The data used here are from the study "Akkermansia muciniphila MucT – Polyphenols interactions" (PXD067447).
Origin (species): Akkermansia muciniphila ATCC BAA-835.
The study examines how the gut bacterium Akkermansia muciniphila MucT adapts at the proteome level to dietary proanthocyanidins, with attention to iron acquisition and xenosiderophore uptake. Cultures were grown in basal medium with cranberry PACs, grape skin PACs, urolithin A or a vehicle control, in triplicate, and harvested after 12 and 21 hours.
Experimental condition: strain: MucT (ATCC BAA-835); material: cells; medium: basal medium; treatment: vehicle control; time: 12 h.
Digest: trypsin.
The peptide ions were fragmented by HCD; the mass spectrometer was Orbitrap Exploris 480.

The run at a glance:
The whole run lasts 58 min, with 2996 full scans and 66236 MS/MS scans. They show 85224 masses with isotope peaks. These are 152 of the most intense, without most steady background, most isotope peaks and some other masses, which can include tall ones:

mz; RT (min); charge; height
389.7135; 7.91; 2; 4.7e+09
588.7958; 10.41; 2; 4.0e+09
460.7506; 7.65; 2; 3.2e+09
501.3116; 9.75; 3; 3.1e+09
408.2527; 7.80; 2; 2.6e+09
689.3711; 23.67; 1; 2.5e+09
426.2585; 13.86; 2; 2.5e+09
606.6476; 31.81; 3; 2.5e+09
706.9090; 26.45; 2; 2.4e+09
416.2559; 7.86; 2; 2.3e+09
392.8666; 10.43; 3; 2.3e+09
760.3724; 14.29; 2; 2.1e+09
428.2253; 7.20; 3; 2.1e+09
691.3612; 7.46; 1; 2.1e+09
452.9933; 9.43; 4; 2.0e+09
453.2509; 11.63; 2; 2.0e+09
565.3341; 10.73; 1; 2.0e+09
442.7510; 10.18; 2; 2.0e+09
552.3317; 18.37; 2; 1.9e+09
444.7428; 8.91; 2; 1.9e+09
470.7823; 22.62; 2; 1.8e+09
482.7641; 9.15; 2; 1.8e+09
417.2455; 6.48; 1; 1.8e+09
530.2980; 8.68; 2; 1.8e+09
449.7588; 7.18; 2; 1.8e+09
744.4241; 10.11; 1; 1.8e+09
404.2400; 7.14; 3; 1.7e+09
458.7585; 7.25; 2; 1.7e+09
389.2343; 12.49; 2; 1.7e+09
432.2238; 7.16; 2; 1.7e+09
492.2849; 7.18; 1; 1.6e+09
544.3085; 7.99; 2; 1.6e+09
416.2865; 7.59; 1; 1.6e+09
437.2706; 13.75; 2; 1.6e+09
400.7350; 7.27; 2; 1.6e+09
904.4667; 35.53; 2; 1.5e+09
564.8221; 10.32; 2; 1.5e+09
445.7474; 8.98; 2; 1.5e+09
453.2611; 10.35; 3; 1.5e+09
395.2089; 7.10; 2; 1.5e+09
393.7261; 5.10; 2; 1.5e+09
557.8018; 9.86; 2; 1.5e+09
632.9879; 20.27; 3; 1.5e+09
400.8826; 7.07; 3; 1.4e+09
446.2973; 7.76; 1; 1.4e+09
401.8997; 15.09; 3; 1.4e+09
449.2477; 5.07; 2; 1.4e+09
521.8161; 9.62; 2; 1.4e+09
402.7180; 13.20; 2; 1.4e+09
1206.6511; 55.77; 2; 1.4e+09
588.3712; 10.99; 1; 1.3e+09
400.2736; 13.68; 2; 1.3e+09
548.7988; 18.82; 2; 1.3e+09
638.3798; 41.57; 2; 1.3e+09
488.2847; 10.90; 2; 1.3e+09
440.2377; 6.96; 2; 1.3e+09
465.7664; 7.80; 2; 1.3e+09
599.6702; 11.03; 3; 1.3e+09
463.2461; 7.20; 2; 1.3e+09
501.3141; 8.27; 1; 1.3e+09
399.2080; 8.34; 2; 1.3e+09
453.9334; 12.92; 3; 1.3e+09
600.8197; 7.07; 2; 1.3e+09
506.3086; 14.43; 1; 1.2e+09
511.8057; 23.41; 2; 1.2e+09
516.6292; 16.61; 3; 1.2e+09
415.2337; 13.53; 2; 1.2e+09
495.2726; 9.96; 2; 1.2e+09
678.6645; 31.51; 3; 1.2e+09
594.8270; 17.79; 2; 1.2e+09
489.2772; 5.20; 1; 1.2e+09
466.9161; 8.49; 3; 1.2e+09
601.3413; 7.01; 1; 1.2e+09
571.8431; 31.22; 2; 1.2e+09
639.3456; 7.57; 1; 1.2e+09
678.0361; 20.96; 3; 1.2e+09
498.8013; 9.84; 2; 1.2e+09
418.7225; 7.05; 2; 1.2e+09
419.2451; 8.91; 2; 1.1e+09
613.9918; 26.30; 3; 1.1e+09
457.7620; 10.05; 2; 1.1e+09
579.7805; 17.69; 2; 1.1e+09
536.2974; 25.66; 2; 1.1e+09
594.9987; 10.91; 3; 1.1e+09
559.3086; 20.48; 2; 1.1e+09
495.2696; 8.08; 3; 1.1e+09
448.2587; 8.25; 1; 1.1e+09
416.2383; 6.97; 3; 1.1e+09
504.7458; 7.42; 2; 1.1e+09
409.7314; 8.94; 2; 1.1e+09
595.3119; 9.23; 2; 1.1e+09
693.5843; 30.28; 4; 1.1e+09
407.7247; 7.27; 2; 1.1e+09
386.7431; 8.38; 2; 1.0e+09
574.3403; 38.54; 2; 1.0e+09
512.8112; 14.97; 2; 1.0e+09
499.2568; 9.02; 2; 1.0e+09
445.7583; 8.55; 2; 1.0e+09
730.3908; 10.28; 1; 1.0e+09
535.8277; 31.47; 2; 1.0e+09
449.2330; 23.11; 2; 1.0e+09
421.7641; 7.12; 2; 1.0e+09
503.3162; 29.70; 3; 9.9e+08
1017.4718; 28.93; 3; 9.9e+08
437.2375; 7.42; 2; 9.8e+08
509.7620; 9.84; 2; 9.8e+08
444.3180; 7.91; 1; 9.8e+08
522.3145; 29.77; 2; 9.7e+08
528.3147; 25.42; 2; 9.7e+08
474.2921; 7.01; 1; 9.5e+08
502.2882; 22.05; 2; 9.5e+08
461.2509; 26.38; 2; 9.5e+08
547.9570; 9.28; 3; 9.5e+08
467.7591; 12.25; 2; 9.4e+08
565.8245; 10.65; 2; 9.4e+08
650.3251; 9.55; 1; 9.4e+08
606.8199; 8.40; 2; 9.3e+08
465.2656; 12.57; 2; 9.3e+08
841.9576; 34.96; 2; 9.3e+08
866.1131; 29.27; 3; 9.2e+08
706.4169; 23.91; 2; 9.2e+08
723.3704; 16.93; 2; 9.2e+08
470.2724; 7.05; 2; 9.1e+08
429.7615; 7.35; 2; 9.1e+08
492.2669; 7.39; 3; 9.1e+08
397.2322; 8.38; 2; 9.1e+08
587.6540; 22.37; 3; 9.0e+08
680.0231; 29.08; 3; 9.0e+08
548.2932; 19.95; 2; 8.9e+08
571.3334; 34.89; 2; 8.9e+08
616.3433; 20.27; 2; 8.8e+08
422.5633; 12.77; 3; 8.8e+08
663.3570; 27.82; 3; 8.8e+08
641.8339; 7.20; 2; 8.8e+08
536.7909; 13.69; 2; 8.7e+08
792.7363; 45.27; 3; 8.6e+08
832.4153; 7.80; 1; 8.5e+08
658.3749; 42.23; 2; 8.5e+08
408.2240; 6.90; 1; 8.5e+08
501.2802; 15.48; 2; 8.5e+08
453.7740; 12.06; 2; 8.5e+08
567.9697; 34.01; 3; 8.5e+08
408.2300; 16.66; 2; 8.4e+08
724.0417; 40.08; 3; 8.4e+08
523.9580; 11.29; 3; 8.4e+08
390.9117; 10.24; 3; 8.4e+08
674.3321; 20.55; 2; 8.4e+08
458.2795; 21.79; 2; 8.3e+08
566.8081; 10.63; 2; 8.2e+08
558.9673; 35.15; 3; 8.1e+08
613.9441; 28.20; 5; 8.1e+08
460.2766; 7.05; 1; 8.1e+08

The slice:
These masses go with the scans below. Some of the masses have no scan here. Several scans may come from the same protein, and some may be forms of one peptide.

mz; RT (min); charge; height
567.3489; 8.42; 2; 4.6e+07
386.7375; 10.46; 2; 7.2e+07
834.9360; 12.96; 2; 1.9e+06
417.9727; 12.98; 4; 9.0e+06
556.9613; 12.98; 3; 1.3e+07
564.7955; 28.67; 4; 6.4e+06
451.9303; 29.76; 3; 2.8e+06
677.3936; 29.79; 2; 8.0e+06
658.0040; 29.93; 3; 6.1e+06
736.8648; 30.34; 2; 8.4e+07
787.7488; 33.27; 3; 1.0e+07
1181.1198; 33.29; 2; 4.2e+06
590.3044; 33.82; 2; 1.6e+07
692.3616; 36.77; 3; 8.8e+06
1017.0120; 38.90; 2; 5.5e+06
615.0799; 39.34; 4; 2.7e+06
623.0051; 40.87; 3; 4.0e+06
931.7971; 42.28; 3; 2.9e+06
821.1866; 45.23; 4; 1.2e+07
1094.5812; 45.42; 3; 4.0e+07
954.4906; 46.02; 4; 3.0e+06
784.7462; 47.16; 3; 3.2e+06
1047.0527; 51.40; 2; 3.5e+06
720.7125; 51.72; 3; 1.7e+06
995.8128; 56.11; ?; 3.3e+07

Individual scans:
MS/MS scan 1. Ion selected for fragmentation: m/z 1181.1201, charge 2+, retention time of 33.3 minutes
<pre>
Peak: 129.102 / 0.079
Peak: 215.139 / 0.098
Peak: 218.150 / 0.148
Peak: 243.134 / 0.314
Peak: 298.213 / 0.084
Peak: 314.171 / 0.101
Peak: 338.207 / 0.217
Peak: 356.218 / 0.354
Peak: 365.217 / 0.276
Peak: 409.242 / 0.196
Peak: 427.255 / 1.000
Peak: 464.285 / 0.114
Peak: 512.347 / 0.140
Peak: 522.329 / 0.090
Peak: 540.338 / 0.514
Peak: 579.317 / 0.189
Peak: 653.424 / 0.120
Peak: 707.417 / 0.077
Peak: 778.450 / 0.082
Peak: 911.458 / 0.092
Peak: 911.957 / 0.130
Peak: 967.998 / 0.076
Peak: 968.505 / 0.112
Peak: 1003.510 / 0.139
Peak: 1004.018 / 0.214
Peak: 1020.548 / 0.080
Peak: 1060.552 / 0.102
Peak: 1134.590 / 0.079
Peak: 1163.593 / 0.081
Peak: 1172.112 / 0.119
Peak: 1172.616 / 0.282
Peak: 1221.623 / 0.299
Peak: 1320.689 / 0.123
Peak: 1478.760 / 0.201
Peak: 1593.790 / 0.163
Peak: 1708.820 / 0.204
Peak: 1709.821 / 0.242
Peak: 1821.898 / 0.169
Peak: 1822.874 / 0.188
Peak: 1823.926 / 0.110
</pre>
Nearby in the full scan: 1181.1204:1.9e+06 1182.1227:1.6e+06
Fragment ions: 129.102: y1-H2O, 215.139: a2, 218.150: y2, 243.134: b2, 298.213: internal LIA, 338.207: b3-H2O, 356.218: b3, 365.217: y3, 409.242: b4-H2O, 427.255: b4, 464.285: y4, 512.347: a5, 522.329: b5-H2O, 540.338: b5, 579.317: y5, 653.424: b6, 707.417: y6, 778.450: y7, 911.458: y17++, 911.957: y17++ isotope, 967.998: y18++, 968.505: y18++ isotope, 1003.510: y19++, 1004.018: y19++ isotope, 1020.548: y9, 1134.590: y10, 1172.112: precursor-H2O++, 1172.616: precursor-NH3++, 1221.623: y11, 1320.689: y12, 1478.760: y14, 1593.790: y15, 1708.820: y16, 1709.821: y16 isotope, 1821.898: y17
ID: ELIAIIDDGTVSNNQAKDVFAK
Confidence: 0.99
Next best: none close
Source protein: Aspartyl/glutamyl-tRNA(Asn/Gln) amidotransferase subunit B (gatB, B2UMA7)

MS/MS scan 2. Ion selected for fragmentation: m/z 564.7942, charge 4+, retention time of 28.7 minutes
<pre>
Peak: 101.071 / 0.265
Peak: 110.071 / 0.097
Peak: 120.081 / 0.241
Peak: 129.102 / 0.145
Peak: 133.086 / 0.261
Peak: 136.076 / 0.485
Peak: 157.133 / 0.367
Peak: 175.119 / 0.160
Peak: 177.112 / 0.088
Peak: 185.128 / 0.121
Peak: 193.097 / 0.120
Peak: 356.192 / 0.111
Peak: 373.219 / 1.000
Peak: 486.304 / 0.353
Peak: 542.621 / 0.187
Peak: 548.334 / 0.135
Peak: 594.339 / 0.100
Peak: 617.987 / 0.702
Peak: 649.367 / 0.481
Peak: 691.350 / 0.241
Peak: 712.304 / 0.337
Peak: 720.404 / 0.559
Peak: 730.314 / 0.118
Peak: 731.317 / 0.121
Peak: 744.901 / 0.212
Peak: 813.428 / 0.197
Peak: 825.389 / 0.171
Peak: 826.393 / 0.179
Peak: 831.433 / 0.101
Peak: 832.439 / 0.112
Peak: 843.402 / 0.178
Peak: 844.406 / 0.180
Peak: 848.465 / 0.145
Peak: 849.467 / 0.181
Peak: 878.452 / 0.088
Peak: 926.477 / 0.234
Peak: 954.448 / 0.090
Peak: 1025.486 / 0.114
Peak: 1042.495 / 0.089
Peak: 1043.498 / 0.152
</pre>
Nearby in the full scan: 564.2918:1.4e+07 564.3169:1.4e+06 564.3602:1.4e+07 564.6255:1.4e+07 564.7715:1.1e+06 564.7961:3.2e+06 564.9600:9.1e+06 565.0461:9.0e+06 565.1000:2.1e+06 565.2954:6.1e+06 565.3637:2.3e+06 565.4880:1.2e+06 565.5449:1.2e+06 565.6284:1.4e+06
Fragment ions: 110.071: H immonium, 136.076: Y immonium, 157.133: a2, 175.119: y1, 185.128: b2, 542.621: y15+++, 594.339: y11++, 617.987: y17+++, 691.350: y19+++, 744.901: y14++, 813.428: y15++, 826.393: b15-H2O++, 926.477: y17++
ID: ALGYPEHSVDAIREMVGKGAR
Confidence: 0.90
Next best: none close
Source protein: phosphoglycolate phosphatase (Amuc_0179, B2ULX9)
Probably co-isolated: EGTGHTFIQAYIPTR [z=3] - 373.219: y3, 486.304: y4, 649.367: y5, 720.404: y6, 730.314: b7, 843.402: b8, 848.465: y7, 1042.495: b10

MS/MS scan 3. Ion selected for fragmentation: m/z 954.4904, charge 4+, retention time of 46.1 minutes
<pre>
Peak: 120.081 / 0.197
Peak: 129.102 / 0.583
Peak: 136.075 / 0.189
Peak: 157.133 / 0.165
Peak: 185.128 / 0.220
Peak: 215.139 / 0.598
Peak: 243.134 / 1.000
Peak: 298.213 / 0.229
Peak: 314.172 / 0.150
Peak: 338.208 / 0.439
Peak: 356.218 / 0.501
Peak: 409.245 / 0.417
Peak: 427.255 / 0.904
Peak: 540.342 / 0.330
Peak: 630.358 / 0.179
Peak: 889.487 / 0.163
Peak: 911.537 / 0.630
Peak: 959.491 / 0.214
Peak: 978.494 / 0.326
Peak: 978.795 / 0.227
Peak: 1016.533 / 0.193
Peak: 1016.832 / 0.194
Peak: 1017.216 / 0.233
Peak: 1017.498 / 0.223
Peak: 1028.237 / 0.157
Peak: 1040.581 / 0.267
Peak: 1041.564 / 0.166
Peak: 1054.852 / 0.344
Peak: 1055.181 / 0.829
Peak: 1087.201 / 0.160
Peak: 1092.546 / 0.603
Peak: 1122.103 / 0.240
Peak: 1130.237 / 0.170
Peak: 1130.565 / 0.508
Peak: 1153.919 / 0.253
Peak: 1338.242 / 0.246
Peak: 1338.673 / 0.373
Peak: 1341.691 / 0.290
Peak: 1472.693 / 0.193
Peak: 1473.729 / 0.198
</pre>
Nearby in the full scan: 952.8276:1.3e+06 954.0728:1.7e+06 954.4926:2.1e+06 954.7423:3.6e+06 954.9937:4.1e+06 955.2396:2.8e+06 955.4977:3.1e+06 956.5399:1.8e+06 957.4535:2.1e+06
Against scan 1, this peptide measures about 1453.71 Da heavier. Shared peaks include that scan's b2, b3, b4 and b5.
Fragment ions: 120.081: F immonium, 129.102: y1-H2O, 157.133: internal IA-CO, 185.128: internal IA, 215.139: a2, 243.134: b2, 298.213: internal LIA, 338.208: b3-H2O, 356.218: b3, 409.245: b4-H2O, 427.255: b4, 540.342: b5, 630.358: y7, 911.537: y10, 959.491: y18++, 1040.581: y11, 1041.564: b10, 1054.852: y30+++, 1055.181: y30+++ isotope, 1092.546: y31+++, 1130.237: y32+++, 1130.565: y32+++ isotope, 1153.919: y33+++, 1341.691: b13
ID: ELIAIIDDGTVSNNQAKDVFAKMWDEPALAAAQAAK
Confidence: 0.90
Next best: none close
Source protein: Aspartyl/glutamyl-tRNA(Asn/Gln) amidotransferase subunit B (gatB, B2UMA7)

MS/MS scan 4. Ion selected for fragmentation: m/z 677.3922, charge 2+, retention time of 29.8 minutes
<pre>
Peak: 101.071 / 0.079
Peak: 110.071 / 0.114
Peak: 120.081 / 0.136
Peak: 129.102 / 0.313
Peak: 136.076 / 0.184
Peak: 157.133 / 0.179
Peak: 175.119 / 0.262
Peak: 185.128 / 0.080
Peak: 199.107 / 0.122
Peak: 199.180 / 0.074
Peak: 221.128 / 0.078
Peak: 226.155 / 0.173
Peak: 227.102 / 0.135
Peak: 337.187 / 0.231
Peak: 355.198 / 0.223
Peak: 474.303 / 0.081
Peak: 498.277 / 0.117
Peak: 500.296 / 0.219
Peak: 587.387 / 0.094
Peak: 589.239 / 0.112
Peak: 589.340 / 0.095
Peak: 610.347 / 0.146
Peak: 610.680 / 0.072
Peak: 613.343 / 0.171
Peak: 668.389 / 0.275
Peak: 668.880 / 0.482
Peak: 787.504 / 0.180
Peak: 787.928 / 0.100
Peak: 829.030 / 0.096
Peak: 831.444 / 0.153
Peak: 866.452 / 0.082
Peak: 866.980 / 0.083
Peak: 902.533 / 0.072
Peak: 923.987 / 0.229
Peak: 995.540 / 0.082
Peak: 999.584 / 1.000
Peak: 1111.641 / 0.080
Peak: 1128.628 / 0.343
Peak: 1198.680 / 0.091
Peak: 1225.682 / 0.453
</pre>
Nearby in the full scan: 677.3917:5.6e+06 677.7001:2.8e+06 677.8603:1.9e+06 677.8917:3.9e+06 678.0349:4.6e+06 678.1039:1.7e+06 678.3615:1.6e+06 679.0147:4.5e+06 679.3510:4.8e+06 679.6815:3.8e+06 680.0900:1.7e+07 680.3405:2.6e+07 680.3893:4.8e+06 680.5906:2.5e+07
Fragment ions: 175.119: y1, 199.107: internal PE-CO, 226.155: b2, 227.102: internal PE, 337.187: b3-H2O, 355.198: b3, 474.303: y4, 500.296: y9++, 587.387: y5, 613.343: y11++, 668.389: precursor-H2O++, 668.880: precursor-NH3++, 787.504: y7, 902.533: y8, 999.584: y9, 1128.628: y10, 1225.682: y11
ID: KPEPDSLLSIVR
Confidence: 0.99
Next best: none close
Source protein: phosphoglycolate phosphatase (Amuc_0179, B2ULX9)

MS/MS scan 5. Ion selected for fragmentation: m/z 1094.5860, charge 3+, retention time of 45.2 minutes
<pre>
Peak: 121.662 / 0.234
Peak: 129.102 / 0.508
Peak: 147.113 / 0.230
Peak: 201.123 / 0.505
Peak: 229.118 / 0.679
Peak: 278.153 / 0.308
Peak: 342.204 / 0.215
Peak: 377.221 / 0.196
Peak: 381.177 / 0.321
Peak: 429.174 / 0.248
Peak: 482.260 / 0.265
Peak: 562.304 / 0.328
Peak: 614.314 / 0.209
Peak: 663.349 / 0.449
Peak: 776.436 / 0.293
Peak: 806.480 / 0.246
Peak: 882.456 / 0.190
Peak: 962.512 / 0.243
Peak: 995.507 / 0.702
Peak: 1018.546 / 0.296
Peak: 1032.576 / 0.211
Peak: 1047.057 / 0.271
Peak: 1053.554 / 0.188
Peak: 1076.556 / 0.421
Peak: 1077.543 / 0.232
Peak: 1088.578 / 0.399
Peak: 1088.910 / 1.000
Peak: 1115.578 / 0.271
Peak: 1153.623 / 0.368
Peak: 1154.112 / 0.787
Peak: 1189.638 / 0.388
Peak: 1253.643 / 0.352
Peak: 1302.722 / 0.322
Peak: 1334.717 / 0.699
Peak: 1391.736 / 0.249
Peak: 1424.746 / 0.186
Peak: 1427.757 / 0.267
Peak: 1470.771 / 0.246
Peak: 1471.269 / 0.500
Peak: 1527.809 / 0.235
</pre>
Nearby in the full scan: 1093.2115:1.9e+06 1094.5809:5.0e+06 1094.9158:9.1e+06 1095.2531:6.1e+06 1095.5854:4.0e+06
Fragment ions: 129.102: y1-H2O, 147.113: y1, 201.123: a2, 229.118: b2, 278.153: y2, 342.204: b3, 377.221: y3, 482.260: b5-H2O, 562.304: y5, 614.314: b6, 663.349: y6, 776.436: y7, 962.512: y8, 1018.546: y28+++, 1047.057: b20++, 1053.554: b10, 1076.556: y9, 1088.578: precursor-H2O+++, 1088.910: precursor-NH3+++, 1189.638: y10, 1253.643: b12, 1302.722: y11, 1334.717: y24++, 1391.736: y25++, 1470.771: y27++, 1471.269: y27++ isotope
ID: EVISANPDKVAEIQGGNEKLLNWLTGQVMK
Confidence: 0.90
Next best: none close
Source protein: Aspartyl/glutamyl-tRNA(Asn/Gln) amidotransferase subunit B (gatB, B2UMA7)

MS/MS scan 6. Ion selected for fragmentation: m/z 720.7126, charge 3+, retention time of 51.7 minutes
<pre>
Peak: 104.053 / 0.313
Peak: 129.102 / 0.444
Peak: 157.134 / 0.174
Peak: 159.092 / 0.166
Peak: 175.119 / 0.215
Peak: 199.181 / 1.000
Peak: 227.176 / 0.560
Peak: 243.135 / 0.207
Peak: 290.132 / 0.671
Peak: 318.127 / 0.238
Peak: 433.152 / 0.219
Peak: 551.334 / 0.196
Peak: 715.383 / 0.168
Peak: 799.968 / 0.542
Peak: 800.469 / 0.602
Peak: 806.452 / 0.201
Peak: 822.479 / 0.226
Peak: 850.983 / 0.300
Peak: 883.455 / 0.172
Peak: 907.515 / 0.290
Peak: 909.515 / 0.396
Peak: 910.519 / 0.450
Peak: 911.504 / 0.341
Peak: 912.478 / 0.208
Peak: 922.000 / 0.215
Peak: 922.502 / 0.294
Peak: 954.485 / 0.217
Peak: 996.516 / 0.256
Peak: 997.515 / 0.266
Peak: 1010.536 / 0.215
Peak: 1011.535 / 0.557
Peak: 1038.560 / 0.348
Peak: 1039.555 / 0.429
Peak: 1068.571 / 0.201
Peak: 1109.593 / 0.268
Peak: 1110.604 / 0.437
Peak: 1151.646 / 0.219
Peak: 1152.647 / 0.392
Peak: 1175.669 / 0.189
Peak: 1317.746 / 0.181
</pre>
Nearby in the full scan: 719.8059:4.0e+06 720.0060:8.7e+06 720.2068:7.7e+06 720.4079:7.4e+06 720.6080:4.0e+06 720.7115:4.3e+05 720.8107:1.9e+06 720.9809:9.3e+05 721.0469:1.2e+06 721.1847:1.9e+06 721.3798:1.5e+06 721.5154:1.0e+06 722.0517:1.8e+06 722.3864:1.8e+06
Fragment ions: 104.053: M immonium, 129.102: y1-H2O, 159.092: W immonium, 290.132: a2, 318.127: b2, 433.152: b3, 799.968: y16++, 800.469: y16++ isotope, 922.000: y18++, 922.502: y18++ isotope, 1175.669: y11, 1317.746: y13
ID: MWDEPALAAAQAAKLLGFEK
Confidence: 0.90
Next best: none close
Source protein: Aspartyl/glutamyl-tRNA(Asn/Gln) amidotransferase subunit B (gatB, B2UMA7)

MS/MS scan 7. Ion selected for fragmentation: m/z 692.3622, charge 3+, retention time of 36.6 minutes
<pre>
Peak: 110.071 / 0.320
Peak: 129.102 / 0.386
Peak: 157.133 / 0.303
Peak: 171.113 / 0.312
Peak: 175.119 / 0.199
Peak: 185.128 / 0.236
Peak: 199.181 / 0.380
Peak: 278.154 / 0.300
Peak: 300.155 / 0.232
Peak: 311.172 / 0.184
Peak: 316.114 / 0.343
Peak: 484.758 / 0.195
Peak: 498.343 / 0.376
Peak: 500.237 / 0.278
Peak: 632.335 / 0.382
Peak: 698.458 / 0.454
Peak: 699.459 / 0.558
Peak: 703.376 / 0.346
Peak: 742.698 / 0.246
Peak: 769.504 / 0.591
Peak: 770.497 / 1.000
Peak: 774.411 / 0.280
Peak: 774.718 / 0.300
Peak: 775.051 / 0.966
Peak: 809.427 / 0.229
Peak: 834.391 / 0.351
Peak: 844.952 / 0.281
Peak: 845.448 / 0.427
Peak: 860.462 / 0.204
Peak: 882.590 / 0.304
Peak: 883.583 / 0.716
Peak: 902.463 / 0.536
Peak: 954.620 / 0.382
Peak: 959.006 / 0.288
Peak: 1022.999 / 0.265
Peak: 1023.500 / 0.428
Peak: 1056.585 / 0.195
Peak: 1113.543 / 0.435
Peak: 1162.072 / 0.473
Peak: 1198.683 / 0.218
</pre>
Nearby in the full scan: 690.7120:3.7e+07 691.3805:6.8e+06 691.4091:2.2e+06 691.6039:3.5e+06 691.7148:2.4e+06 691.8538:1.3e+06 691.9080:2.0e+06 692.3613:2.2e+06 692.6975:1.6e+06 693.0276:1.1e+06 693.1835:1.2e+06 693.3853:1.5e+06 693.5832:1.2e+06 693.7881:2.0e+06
Fragment ions: 175.119: y1, 300.155: internal ALD, 632.335: y6, 703.376: y7, 774.411: y8, 809.427: y15++, 844.952: y16++, 845.448: y9, 860.462: b8, 902.463: y17++, 959.006: y18++, 1056.585: b10
ID: SALDAFRVPVC(+71.04)AAAGELSAR
Confidence: 0.90
Next best: none close
Source protein: phosphoglycolate phosphatase (Amuc_0179, B2ULX9)

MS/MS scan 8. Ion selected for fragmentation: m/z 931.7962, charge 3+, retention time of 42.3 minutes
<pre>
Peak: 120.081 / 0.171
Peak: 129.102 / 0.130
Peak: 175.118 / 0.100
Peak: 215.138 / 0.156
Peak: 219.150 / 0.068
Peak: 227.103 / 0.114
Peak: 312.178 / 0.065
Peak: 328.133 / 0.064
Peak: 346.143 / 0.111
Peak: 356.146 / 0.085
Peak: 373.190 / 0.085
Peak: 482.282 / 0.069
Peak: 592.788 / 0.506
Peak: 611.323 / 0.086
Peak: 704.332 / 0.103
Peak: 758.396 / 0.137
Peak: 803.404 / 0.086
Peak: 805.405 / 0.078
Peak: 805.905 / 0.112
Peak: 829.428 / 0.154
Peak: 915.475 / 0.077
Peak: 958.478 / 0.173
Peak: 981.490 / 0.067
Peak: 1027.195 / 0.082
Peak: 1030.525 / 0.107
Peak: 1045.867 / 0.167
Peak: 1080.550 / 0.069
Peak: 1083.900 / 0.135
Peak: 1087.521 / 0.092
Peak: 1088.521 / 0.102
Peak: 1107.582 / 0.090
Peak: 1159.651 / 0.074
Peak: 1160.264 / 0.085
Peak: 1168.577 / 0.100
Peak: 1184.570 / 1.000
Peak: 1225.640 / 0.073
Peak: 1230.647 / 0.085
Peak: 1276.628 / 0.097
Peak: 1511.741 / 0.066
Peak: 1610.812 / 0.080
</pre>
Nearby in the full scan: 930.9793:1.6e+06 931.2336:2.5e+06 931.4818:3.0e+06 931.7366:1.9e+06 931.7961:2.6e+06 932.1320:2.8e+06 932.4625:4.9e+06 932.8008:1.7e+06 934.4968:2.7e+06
Fragment ions: 120.081: F immonium, 175.118: y1, 215.138: a2, 227.103: internal PE, 312.178: y2, 328.133: b3-H2O, 346.143: b3, 356.146: internal PEE, 482.282: y4, 592.788: y10++, 611.323: y5, 758.396: y6, 805.405: b15++, 805.905: b15++ isotope, 829.428: y7, 958.478: y8, 1087.521: y9, 1088.521: y9 isotope, 1184.570: y10, 1225.640: b11
ID: ELCLASLKGYFNGNVPEEAFEAVHR
Confidence: 0.90
Next best: none close
Source protein: phosphoglycolate phosphatase (Amuc_0179, B2ULX9)

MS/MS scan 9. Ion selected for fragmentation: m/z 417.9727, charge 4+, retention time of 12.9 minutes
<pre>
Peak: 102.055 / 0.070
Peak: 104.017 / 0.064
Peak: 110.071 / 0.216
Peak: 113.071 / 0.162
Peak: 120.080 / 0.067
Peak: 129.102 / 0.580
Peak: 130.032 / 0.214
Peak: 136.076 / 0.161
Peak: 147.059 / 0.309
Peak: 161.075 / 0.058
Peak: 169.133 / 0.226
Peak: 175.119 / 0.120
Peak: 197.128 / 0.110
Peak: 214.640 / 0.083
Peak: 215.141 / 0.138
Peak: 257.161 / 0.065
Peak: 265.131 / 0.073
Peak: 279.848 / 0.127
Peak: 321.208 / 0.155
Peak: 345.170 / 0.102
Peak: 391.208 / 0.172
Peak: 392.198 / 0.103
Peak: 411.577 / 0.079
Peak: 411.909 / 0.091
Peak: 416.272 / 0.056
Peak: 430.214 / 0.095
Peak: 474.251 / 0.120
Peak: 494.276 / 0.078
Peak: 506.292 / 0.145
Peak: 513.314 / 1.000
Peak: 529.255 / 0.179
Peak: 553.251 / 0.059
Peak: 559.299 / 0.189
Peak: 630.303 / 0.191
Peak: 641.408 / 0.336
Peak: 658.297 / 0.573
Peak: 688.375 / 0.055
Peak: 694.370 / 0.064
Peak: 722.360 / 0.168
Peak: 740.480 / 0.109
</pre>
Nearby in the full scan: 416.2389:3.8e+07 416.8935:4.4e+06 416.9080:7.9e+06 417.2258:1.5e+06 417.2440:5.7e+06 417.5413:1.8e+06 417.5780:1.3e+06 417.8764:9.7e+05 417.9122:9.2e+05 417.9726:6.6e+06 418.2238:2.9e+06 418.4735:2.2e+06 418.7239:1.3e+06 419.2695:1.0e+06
Fragment ions: 102.055: E immonium, 161.075: a2, 169.133: internal PV-CO, 175.119: y1, 197.128: internal PV, 257.161: y5++, 265.131: b5++, 279.848: y8+++, 321.208: y6++, 345.170: b3, 494.276: y13+++, 506.292: y9++, 513.314: y5, 529.255: b5, 630.303: a6, 641.408: y6, 658.297: b6, 740.480: y7
ID: GMRPSEC(+71.04)PVKPGAIR
Confidence: 0.85
Next best: another sequence or form (0.15)
Source protein: Aspartyl/glutamyl-tRNA(Asn/Gln) amidotransferase subunit B (gatB, B2UMA7)

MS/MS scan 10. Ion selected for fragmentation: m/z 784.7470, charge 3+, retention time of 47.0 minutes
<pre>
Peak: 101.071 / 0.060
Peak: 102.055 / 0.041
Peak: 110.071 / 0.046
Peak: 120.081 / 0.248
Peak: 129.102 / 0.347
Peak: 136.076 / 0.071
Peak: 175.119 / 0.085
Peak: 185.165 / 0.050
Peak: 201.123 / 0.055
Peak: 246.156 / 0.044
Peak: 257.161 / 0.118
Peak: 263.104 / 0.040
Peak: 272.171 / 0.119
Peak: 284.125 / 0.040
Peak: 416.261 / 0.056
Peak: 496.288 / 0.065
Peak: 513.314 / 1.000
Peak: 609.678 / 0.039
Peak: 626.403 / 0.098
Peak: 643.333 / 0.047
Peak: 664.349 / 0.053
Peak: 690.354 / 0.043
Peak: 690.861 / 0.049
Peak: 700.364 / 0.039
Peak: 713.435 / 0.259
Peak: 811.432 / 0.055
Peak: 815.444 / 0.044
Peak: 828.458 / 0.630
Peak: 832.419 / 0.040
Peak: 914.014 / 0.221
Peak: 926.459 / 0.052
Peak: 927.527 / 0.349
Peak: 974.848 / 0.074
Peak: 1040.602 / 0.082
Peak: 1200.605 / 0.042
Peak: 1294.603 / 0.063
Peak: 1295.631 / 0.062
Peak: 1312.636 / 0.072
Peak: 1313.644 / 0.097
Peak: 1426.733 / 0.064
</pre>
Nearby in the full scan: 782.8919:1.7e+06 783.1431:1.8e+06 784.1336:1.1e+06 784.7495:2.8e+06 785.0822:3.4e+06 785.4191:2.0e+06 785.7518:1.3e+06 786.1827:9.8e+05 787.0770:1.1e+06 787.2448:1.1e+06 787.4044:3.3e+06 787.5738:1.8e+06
Fragment ions: 120.081: F immonium, 175.119: y1, 201.123: internal SI, 246.156: y2, 257.161: y5++, 263.104: internal FD, 416.261: y4, 496.288: y5-NH3, 513.314: y5, 626.403: y6, 664.349: b6, 713.435: y7, 828.458: y8, 927.527: y9, 1040.602: y10, 1294.603: b12-H2O, 1312.636: b12, 1313.644: b12 isotope
ID: MKTGFVFDLDGTLVDSIPGIAR
Confidence: 0.98
Next best: none close
Source protein: phosphoglycolate phosphatase (Amuc_0179, B2ULX9)

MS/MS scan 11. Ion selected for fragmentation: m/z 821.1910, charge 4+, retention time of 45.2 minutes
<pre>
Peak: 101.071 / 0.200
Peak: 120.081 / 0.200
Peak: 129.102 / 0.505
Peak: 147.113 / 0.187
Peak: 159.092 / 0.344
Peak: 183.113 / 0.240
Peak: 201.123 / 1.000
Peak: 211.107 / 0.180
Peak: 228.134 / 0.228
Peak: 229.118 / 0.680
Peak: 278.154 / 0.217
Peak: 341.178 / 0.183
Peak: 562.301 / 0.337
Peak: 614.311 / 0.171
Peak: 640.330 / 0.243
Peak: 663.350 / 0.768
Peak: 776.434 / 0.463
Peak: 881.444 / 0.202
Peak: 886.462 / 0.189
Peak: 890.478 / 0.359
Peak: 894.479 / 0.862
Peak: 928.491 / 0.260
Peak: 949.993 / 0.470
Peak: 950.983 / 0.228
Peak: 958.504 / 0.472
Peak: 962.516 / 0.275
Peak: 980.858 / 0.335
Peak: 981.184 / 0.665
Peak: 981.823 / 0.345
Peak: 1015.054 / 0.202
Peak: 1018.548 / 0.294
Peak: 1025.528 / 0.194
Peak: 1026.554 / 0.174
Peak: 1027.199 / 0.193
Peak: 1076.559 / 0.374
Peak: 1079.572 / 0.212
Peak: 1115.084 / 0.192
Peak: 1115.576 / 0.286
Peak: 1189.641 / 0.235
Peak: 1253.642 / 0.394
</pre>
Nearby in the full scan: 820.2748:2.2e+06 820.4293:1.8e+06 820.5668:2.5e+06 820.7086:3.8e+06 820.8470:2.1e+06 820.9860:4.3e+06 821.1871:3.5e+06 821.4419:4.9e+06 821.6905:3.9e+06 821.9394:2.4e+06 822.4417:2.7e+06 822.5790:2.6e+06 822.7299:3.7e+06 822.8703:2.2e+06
Same neutral mass as scan 5, at another charge and at about the same time. Shared peaks include that scan's y2, y5, y6, y7, y8, y9, y10 and y28+++.
Fragment ions: 101.071: Q immonium, 129.102: y1-H2O, 147.113: y1, 159.092: W immonium, 201.123: a2, 211.107: b2-H2O, 228.134: internal LN, 229.118: b2, 278.154: y2, 562.301: y5, 614.311: b6, 640.330: internal PDKVAE, 663.350: y6, 776.434: y7, 894.479: y16++, 949.993: y17-NH3++, 958.504: y17++, 962.516: y8, 980.858: y27+++, 981.184: y27+++ isotope, 1015.054: y18++, 1018.548: y28+++, 1076.559: y9, 1079.572: y19++, 1115.084: y20++, 1189.641: y10, 1253.642: b12
ID: EVISANPDKVAEIQGGNEKLLNWLTGQVMK
Confidence: 0.90
Next best: none close
Source protein: Aspartyl/glutamyl-tRNA(Asn/Gln) amidotransferase subunit B (gatB, B2UMA7)

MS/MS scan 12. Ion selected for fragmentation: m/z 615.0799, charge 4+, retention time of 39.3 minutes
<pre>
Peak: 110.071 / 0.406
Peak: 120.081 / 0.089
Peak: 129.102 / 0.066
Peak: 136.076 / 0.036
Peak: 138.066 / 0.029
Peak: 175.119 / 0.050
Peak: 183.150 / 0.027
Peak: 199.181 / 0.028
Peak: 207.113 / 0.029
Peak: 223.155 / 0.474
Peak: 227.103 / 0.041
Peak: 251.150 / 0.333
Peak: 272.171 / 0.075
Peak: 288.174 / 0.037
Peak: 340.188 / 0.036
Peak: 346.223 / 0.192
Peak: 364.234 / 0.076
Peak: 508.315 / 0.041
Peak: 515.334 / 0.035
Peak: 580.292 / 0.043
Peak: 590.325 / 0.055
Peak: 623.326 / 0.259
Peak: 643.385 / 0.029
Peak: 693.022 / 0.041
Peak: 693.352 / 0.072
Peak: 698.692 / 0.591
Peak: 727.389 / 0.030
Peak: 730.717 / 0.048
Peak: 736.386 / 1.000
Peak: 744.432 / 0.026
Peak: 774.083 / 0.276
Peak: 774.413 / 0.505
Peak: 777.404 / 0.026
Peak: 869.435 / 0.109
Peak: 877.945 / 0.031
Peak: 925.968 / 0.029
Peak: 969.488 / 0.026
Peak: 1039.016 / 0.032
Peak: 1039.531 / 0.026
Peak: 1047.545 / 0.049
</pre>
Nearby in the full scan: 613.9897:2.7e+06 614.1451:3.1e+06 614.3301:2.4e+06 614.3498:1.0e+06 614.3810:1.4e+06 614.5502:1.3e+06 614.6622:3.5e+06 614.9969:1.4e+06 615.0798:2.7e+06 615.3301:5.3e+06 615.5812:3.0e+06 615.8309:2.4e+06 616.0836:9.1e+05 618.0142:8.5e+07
Fragment ions: 110.071: H immonium, 120.081: F immonium, 175.119: y1, 223.155: a2, 227.103: internal PE, 251.150: b2, 272.171: y2, 288.174: y4++, 340.188: internal LPE, 346.223: b3-H2O, 364.234: b3, 590.325: b5, 623.326: y15+++, 698.692: y17+++, 736.386: y18+++, 774.083: y19+++, 774.413: y19+++ isotope, 869.435: y14-NH3++, 877.945: y14++, 925.968: y15-NH3++, 1039.016: y17-NH3++
ID: HILPEIPFREVMGFSERFPR
Confidence: 0.90
Next best: none close
Source protein: phosphoglycolate phosphatase (Amuc_0179, B2ULX9)

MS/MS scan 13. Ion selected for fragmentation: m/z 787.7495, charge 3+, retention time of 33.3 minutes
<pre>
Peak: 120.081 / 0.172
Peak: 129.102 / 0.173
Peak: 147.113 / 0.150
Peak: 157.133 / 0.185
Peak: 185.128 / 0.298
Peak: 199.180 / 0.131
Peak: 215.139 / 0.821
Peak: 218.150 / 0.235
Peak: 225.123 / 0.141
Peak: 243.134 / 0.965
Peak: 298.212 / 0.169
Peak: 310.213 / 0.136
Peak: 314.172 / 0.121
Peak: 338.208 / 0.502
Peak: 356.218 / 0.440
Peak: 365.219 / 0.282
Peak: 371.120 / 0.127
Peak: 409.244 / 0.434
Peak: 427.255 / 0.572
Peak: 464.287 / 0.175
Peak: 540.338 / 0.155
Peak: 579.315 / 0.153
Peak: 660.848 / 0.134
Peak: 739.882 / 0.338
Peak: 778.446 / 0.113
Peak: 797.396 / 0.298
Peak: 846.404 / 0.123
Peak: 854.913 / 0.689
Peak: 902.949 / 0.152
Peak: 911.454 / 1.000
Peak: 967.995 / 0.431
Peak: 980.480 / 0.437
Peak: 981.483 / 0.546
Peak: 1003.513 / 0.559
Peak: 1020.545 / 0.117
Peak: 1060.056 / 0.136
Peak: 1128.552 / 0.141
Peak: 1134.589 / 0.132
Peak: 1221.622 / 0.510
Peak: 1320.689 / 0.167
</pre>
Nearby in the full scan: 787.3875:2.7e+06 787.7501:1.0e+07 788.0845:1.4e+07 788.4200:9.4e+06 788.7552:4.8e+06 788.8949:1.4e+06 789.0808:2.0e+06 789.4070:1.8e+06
The same neutral mass as scan 1, at another charge and at about the same time. Shared peaks include that scan's y7, y9, y10, y11, y12, y17++, y18++ and y19++.
Fragment ions: 120.081: F immonium, 129.102: y1-H2O, 147.113: y1, 157.133: internal IA-CO, 185.128: internal IA, 215.139: a2, 218.150: y2, 225.123: b2-H2O, 243.134: b2, 298.212: internal LIA, 338.208: b3-H2O, 356.218: b3, 365.219: y3, 409.244: b4-H2O, 427.255: b4, 464.287: y4, 540.338: b5, 579.315: y5, 660.848: y12++, 739.882: y14++, 778.446: y7, 797.396: y15++, 846.404: y16-NH3++, 854.913: y16++, 911.454: y17++, 967.995: y18++, 1003.513: y19++, 1020.545: y9, 1060.056: y20++, 1134.589: y10, 1221.622: y11, 1320.689: y12
ID: ELIAIIDDGTVSNNQAKDVFAK
Confidence: 0.99
Next best: none close
Source protein: Aspartyl/glutamyl-tRNA(Asn/Gln) amidotransferase subunit B (gatB, B2UMA7)

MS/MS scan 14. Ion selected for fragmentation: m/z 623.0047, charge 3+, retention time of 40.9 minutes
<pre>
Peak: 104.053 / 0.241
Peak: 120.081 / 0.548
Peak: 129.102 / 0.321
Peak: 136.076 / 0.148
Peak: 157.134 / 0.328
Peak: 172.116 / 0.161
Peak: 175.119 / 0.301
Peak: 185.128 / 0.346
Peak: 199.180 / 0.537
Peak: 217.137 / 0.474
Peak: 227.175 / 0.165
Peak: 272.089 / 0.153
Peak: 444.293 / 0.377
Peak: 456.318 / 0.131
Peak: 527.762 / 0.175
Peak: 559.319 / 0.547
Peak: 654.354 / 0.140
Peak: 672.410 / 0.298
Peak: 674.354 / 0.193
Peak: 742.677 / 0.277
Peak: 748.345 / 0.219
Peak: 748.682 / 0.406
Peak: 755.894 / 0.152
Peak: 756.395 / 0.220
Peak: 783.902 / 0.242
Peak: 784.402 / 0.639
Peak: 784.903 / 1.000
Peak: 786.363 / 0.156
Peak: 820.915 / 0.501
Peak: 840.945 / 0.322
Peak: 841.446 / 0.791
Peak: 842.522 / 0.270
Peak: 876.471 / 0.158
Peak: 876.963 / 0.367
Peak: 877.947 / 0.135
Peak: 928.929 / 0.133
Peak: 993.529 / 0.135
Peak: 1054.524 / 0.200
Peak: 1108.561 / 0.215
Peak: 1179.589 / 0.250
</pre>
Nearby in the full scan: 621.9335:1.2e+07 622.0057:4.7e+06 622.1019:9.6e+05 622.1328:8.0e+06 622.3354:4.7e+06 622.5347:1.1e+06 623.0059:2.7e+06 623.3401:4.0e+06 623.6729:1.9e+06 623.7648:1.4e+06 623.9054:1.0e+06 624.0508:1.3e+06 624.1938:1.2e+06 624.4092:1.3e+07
Fragment ions: 120.081: F immonium, 175.119: y1, 199.180: a2, 227.175: b2, 444.293: y4, 559.319: y5, 654.354: y12++, 672.410: y6, 783.902: y14-NH3++, 820.915: y15++, 993.529: y9, 1108.561: y10, 1179.589: y11
ID: LLGFEKADSSFLDGIVR
Confidence: 0.99
Next best: none close
Source protein: Aspartyl/glutamyl-tRNA(Asn/Gln) amidotransferase subunit B (gatB, B2UMA7)

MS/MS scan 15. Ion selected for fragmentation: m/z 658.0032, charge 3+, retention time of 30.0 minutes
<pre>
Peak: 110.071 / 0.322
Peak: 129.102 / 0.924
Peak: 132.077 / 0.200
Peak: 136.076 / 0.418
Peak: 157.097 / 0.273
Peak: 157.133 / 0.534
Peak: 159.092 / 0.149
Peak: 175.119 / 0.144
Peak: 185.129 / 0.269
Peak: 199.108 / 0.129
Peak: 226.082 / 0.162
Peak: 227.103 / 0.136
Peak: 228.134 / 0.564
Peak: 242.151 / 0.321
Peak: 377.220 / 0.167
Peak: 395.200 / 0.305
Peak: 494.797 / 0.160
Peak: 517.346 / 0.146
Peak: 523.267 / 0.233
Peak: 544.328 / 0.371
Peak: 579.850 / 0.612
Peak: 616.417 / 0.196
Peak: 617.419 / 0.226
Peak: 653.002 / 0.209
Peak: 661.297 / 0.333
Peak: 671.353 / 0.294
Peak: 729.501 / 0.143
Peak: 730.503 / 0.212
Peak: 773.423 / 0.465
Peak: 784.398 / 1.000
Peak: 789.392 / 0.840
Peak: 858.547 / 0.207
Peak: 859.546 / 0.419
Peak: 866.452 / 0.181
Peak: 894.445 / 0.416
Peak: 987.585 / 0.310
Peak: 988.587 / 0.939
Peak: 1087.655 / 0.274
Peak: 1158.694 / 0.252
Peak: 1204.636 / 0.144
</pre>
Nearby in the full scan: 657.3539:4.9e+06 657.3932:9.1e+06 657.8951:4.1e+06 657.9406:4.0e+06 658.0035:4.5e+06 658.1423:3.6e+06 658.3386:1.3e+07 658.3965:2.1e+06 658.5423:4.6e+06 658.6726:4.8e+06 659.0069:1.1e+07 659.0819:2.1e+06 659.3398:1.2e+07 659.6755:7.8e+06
Against scan 2, this peptide measures about 284.16 Da lighter. The peaks in common include scan 2's b2. Moved by the same mass, divided by the ion's charge: scan 2's y15++ to 671.353 (y12++ here), y17++ to 784.398 (y14++ here).
Fragment ions: 110.071: H immonium, 129.102: y1-H2O, 136.076: Y immonium, 157.133: a2, 185.129: b2, 242.151: b3, 671.353: y12++, 784.398: y14++, 894.445: y16++, 1204.636: y11
ID: ALGYPEHSVDAIREMVGK
Confidence: 0.90
Next best: none close
Source protein: phosphoglycolate phosphatase (Amuc_0179, B2ULX9)
Probably co-isolated: GVAVEEIVKLTR [z=2] - 157.097: b2, 175.119: y1, 228.134: b3, 517.346: y4, 616.417: y5, 729.501: y6, 858.547: y7, 987.585: y8

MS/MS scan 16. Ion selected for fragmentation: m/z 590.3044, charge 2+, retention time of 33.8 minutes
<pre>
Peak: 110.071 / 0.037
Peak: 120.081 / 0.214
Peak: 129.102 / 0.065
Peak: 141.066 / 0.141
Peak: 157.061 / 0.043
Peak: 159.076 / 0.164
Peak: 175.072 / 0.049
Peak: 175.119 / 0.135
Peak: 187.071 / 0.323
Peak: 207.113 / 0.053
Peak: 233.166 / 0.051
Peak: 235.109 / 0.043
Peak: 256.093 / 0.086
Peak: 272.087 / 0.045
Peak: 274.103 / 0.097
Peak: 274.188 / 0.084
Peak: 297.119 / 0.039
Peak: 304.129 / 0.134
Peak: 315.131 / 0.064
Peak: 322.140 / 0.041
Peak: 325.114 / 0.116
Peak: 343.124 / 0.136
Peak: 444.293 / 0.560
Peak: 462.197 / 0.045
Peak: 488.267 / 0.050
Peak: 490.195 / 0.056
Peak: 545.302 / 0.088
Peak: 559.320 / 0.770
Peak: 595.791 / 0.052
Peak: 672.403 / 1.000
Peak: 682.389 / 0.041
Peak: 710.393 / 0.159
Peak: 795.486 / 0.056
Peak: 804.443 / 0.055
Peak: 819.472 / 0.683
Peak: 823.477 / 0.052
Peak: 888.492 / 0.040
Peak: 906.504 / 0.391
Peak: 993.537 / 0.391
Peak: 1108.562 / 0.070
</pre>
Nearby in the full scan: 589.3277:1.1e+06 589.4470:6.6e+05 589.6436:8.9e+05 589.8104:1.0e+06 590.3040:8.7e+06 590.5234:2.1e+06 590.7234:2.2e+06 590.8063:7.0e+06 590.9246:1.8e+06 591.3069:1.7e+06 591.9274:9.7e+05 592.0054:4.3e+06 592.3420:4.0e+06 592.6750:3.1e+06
Against scan 14, the neutral mass is about 687.40 Da lighter. The peaks in common include scan 14's y1, y4, y5, y6, y9 and y10.
Fragment ions: 120.081: F immonium, 157.061: internal SS-H2O, 159.076: a2, 175.072: internal SS, 175.119: y1, 187.071: b2, 207.113: internal SF-CO, 235.109: internal SF, 256.093: b3-H2O, 274.103: b3, 274.188: y2, 304.129: internal SSF-H2O, 322.140: internal SSF, 343.124: b4-H2O, 444.293: y4, 488.267: y9-H2O++, 490.195: b5-H2O, 559.320: y5, 672.403: y6, 819.472: y7, 888.492: y8-H2O, 906.504: y8, 993.537: y9, 1108.562: y10
ID: ADSSFLDGIVR
Confidence: 0.99
Next best: none close
Source protein: Aspartyl/glutamyl-tRNA(Asn/Gln) amidotransferase subunit B (gatB, B2UMA7)

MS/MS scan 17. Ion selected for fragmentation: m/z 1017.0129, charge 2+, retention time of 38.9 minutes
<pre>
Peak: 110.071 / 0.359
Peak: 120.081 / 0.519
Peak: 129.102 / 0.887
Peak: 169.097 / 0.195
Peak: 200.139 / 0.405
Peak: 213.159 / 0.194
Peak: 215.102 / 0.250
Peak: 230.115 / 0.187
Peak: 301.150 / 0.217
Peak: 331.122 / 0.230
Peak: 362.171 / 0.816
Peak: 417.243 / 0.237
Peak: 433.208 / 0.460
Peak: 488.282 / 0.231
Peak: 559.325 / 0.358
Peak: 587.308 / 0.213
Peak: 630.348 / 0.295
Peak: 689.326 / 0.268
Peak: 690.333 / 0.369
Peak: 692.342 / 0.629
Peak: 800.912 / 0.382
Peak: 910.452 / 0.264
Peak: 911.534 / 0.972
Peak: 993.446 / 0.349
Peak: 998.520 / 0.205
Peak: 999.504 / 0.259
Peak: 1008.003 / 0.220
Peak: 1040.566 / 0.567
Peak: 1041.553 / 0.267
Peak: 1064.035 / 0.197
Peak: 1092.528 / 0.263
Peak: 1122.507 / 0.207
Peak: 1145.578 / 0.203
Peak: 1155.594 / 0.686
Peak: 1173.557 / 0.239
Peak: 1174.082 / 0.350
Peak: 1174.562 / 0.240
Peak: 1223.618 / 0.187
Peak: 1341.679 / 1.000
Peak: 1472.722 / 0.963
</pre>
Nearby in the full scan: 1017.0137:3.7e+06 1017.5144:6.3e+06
Compared with scan 3, this peptide measures about 1781.92 Da lighter. Shared peaks include scan 3's y7, y10 and y11.
Fragment ions: 120.081: F immonium, 129.102: y1-H2O, 169.097: internal PA, 200.139: y2-H2O, 215.102: b2, 362.171: b3, 417.243: y4, 433.208: b4, 488.282: y5, 559.325: y6, 630.348: y7, 692.342: b6, 800.912: y15++, 911.534: y10, 993.446: b8, 1008.003: precursor-H2O++, 1040.566: y11, 1122.507: b9, 1155.594: y12, 1341.679: y13, 1472.722: y14
ID: DVFAKMWDEPALAAAQAAK
Confidence: 0.99
Next best: none close
Source protein: Aspartyl/glutamyl-tRNA(Asn/Gln) amidotransferase subunit B (gatB, B2UMA7)

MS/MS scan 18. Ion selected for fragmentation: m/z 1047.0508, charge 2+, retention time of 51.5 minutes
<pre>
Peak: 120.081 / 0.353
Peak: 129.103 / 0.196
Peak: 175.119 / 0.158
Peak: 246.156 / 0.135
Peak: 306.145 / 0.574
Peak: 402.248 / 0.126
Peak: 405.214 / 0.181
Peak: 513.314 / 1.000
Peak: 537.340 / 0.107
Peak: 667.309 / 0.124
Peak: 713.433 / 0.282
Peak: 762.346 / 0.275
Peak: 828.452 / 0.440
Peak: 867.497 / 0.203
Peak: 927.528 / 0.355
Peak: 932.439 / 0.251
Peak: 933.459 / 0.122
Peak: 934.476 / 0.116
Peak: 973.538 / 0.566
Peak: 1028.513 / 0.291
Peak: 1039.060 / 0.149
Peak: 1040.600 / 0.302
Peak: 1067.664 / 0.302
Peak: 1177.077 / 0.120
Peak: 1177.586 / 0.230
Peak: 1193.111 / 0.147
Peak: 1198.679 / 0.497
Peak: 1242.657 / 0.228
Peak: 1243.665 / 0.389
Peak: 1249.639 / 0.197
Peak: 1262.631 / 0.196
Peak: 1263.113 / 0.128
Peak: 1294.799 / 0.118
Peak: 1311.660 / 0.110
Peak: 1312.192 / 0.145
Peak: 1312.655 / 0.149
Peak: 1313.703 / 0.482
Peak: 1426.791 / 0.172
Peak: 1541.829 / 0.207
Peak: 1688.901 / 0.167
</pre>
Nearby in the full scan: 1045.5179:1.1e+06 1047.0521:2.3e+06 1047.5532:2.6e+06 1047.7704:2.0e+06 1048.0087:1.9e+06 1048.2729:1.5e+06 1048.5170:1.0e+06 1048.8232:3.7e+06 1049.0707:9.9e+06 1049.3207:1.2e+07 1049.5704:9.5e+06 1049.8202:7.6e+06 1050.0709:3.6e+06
Relative to scan 10, this peptide measures about 259.13 Da lighter. Recurring here: scan 10's y1, y2, y5, y7, y8, y9 and y10. Moved by the same mass: scan 10's b6 to 405.214 (b4 here).
Fragment ions: 120.081: F immonium, 175.119: y1, 246.156: y2, 306.145: b3, 405.214: b4, 513.314: y5, 667.309: b6, 713.433: y7, 828.452: y8, 927.528: y9, 1040.600: y10, 1198.679: y12, 1313.703: y13, 1426.791: y14, 1541.829: y15, 1688.901: y16
ID: TGFVFDLDGTLVDSIPGIAR
Confidence: 0.99
Next best: none close
Source protein: phosphoglycolate phosphatase (Amuc_0179, B2ULX9)

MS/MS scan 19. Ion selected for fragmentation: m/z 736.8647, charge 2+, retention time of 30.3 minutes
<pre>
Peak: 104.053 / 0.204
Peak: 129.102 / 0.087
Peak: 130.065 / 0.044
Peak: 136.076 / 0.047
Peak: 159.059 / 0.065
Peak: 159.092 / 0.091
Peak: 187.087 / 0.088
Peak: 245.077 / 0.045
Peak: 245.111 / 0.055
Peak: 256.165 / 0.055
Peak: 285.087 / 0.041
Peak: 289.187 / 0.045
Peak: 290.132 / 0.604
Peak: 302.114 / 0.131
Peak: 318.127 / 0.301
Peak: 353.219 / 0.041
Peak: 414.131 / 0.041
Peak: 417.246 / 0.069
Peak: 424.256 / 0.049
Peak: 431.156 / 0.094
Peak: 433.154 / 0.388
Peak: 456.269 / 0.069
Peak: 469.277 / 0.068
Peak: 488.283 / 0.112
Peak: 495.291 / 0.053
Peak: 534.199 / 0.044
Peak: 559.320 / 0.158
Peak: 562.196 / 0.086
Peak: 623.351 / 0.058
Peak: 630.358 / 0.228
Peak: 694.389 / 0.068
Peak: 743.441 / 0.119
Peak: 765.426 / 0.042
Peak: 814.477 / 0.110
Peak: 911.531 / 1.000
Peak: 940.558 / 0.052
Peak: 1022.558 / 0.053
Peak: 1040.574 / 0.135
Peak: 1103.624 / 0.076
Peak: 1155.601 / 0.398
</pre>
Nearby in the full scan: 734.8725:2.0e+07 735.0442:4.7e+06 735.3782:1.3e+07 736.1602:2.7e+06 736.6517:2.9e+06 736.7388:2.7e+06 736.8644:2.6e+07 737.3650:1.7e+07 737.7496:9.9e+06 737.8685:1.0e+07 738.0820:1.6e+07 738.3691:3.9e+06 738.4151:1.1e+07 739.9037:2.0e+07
Relative to scan 17, the neutral mass is about 560.30 Da lighter. Recurring here: that scan's y4, y5, y6, y7, y10, y11 and y12. Shifted by that mass: scan 17's b8 to 433.154 (b3 here).
Fragment ions: 104.053: M immonium, 129.102: y1-H2O, 159.092: W immonium, 245.077: internal DE, 256.165: internal ALA, 289.187: y3, 290.132: a2, 302.114: internal WD, 318.127: b2, 353.219: internal PALA, 417.246: y4, 424.256: internal PALAA, 431.156: internal WDE, 433.154: b3, 456.269: y10++, 488.283: y5, 495.291: internal PALAAA, 534.199: a4, 559.320: y6, 562.196: b4, 630.358: y7, 743.441: y8, 814.477: y9, 911.531: y10, 1022.558: y11-H2O, 1040.574: y11, 1155.601: y12
ID: MWDEPALAAAQAAK
Confidence: 0.99
Next best: none close
Source protein: Aspartyl/glutamyl-tRNA(Asn/Gln) amidotransferase subunit B (gatB, B2UMA7)

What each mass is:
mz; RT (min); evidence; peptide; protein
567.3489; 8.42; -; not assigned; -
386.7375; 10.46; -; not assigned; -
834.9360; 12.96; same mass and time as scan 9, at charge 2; GMRPSEC(+71.04)PVKPGAIR; gatB
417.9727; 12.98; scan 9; GMRPSEC(+71.04)PVKPGAIR; gatB
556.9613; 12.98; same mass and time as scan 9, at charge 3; GMRPSEC(+71.04)PVKPGAIR; gatB
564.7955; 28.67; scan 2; ALGYPEHSVDAIREMVGKGAR; phosphoglycolate phosphatase (B2ULX9)
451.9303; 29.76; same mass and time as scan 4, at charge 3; KPEPDSLLSIVR; phosphoglycolate phosphatase (B2ULX9)
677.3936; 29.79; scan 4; KPEPDSLLSIVR; phosphoglycolate phosphatase (B2ULX9)
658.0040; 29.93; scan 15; ALGYPEHSVDAIREMVGK; phosphoglycolate phosphatase (B2ULX9)
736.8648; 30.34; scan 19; MWDEPALAAAQAAK; gatB
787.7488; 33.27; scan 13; ELIAIIDDGTVSNNQAKDVFAK; gatB
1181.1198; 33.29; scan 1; ELIAIIDDGTVSNNQAKDVFAK; gatB
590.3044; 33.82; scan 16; ADSSFLDGIVR; gatB
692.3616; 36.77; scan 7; SALDAFRVPVC(+71.04)AAAGELSAR; phosphoglycolate phosphatase (B2ULX9)
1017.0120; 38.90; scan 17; DVFAKMWDEPALAAAQAAK; gatB
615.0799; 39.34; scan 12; HILPEIPFREVMGFSERFPR; phosphoglycolate phosphatase (B2ULX9)
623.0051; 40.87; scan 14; LLGFEKADSSFLDGIVR; gatB
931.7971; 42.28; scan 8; ELCLASLKGYFNGNVPEEAFEAVHR; phosphoglycolate phosphatase (B2ULX9)
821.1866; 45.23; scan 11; EVISANPDKVAEIQGGNEKLLNWLTGQVMK; gatB
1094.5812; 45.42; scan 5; EVISANPDKVAEIQGGNEKLLNWLTGQVMK; gatB
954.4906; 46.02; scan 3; ELIAIIDDGTVSNNQAKDVFAKMWDEPALAAAQAAK; gatB
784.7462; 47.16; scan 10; MKTGFVFDLDGTLVDSIPGIAR; phosphoglycolate phosphatase (B2ULX9)
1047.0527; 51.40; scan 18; TGFVFDLDGTLVDSIPGIAR; phosphoglycolate phosphatase (B2ULX9)
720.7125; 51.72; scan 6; MWDEPALAAAQAAKLLGFEK; gatB
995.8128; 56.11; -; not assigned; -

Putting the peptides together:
- Scans 1, 3, 5, 6, 9, 11, 13, 14, 16, 17 and 19: 9 peptides of Aspartyl/glutamyl-tRNA(Asn/Gln) amidotransferase subunit B (gatB, B2UMA7). These scans cover residues 369-466 of its 488 residues.
- Scans 2, 4, 7, 8, 10, 12, 15 and 18: 8 peptides of phosphoglycolate phosphatase (Amuc_0179, B2ULX9). These scans cover residues 1-22, 30-75, 126-157 and 197-216 of its 233 residues.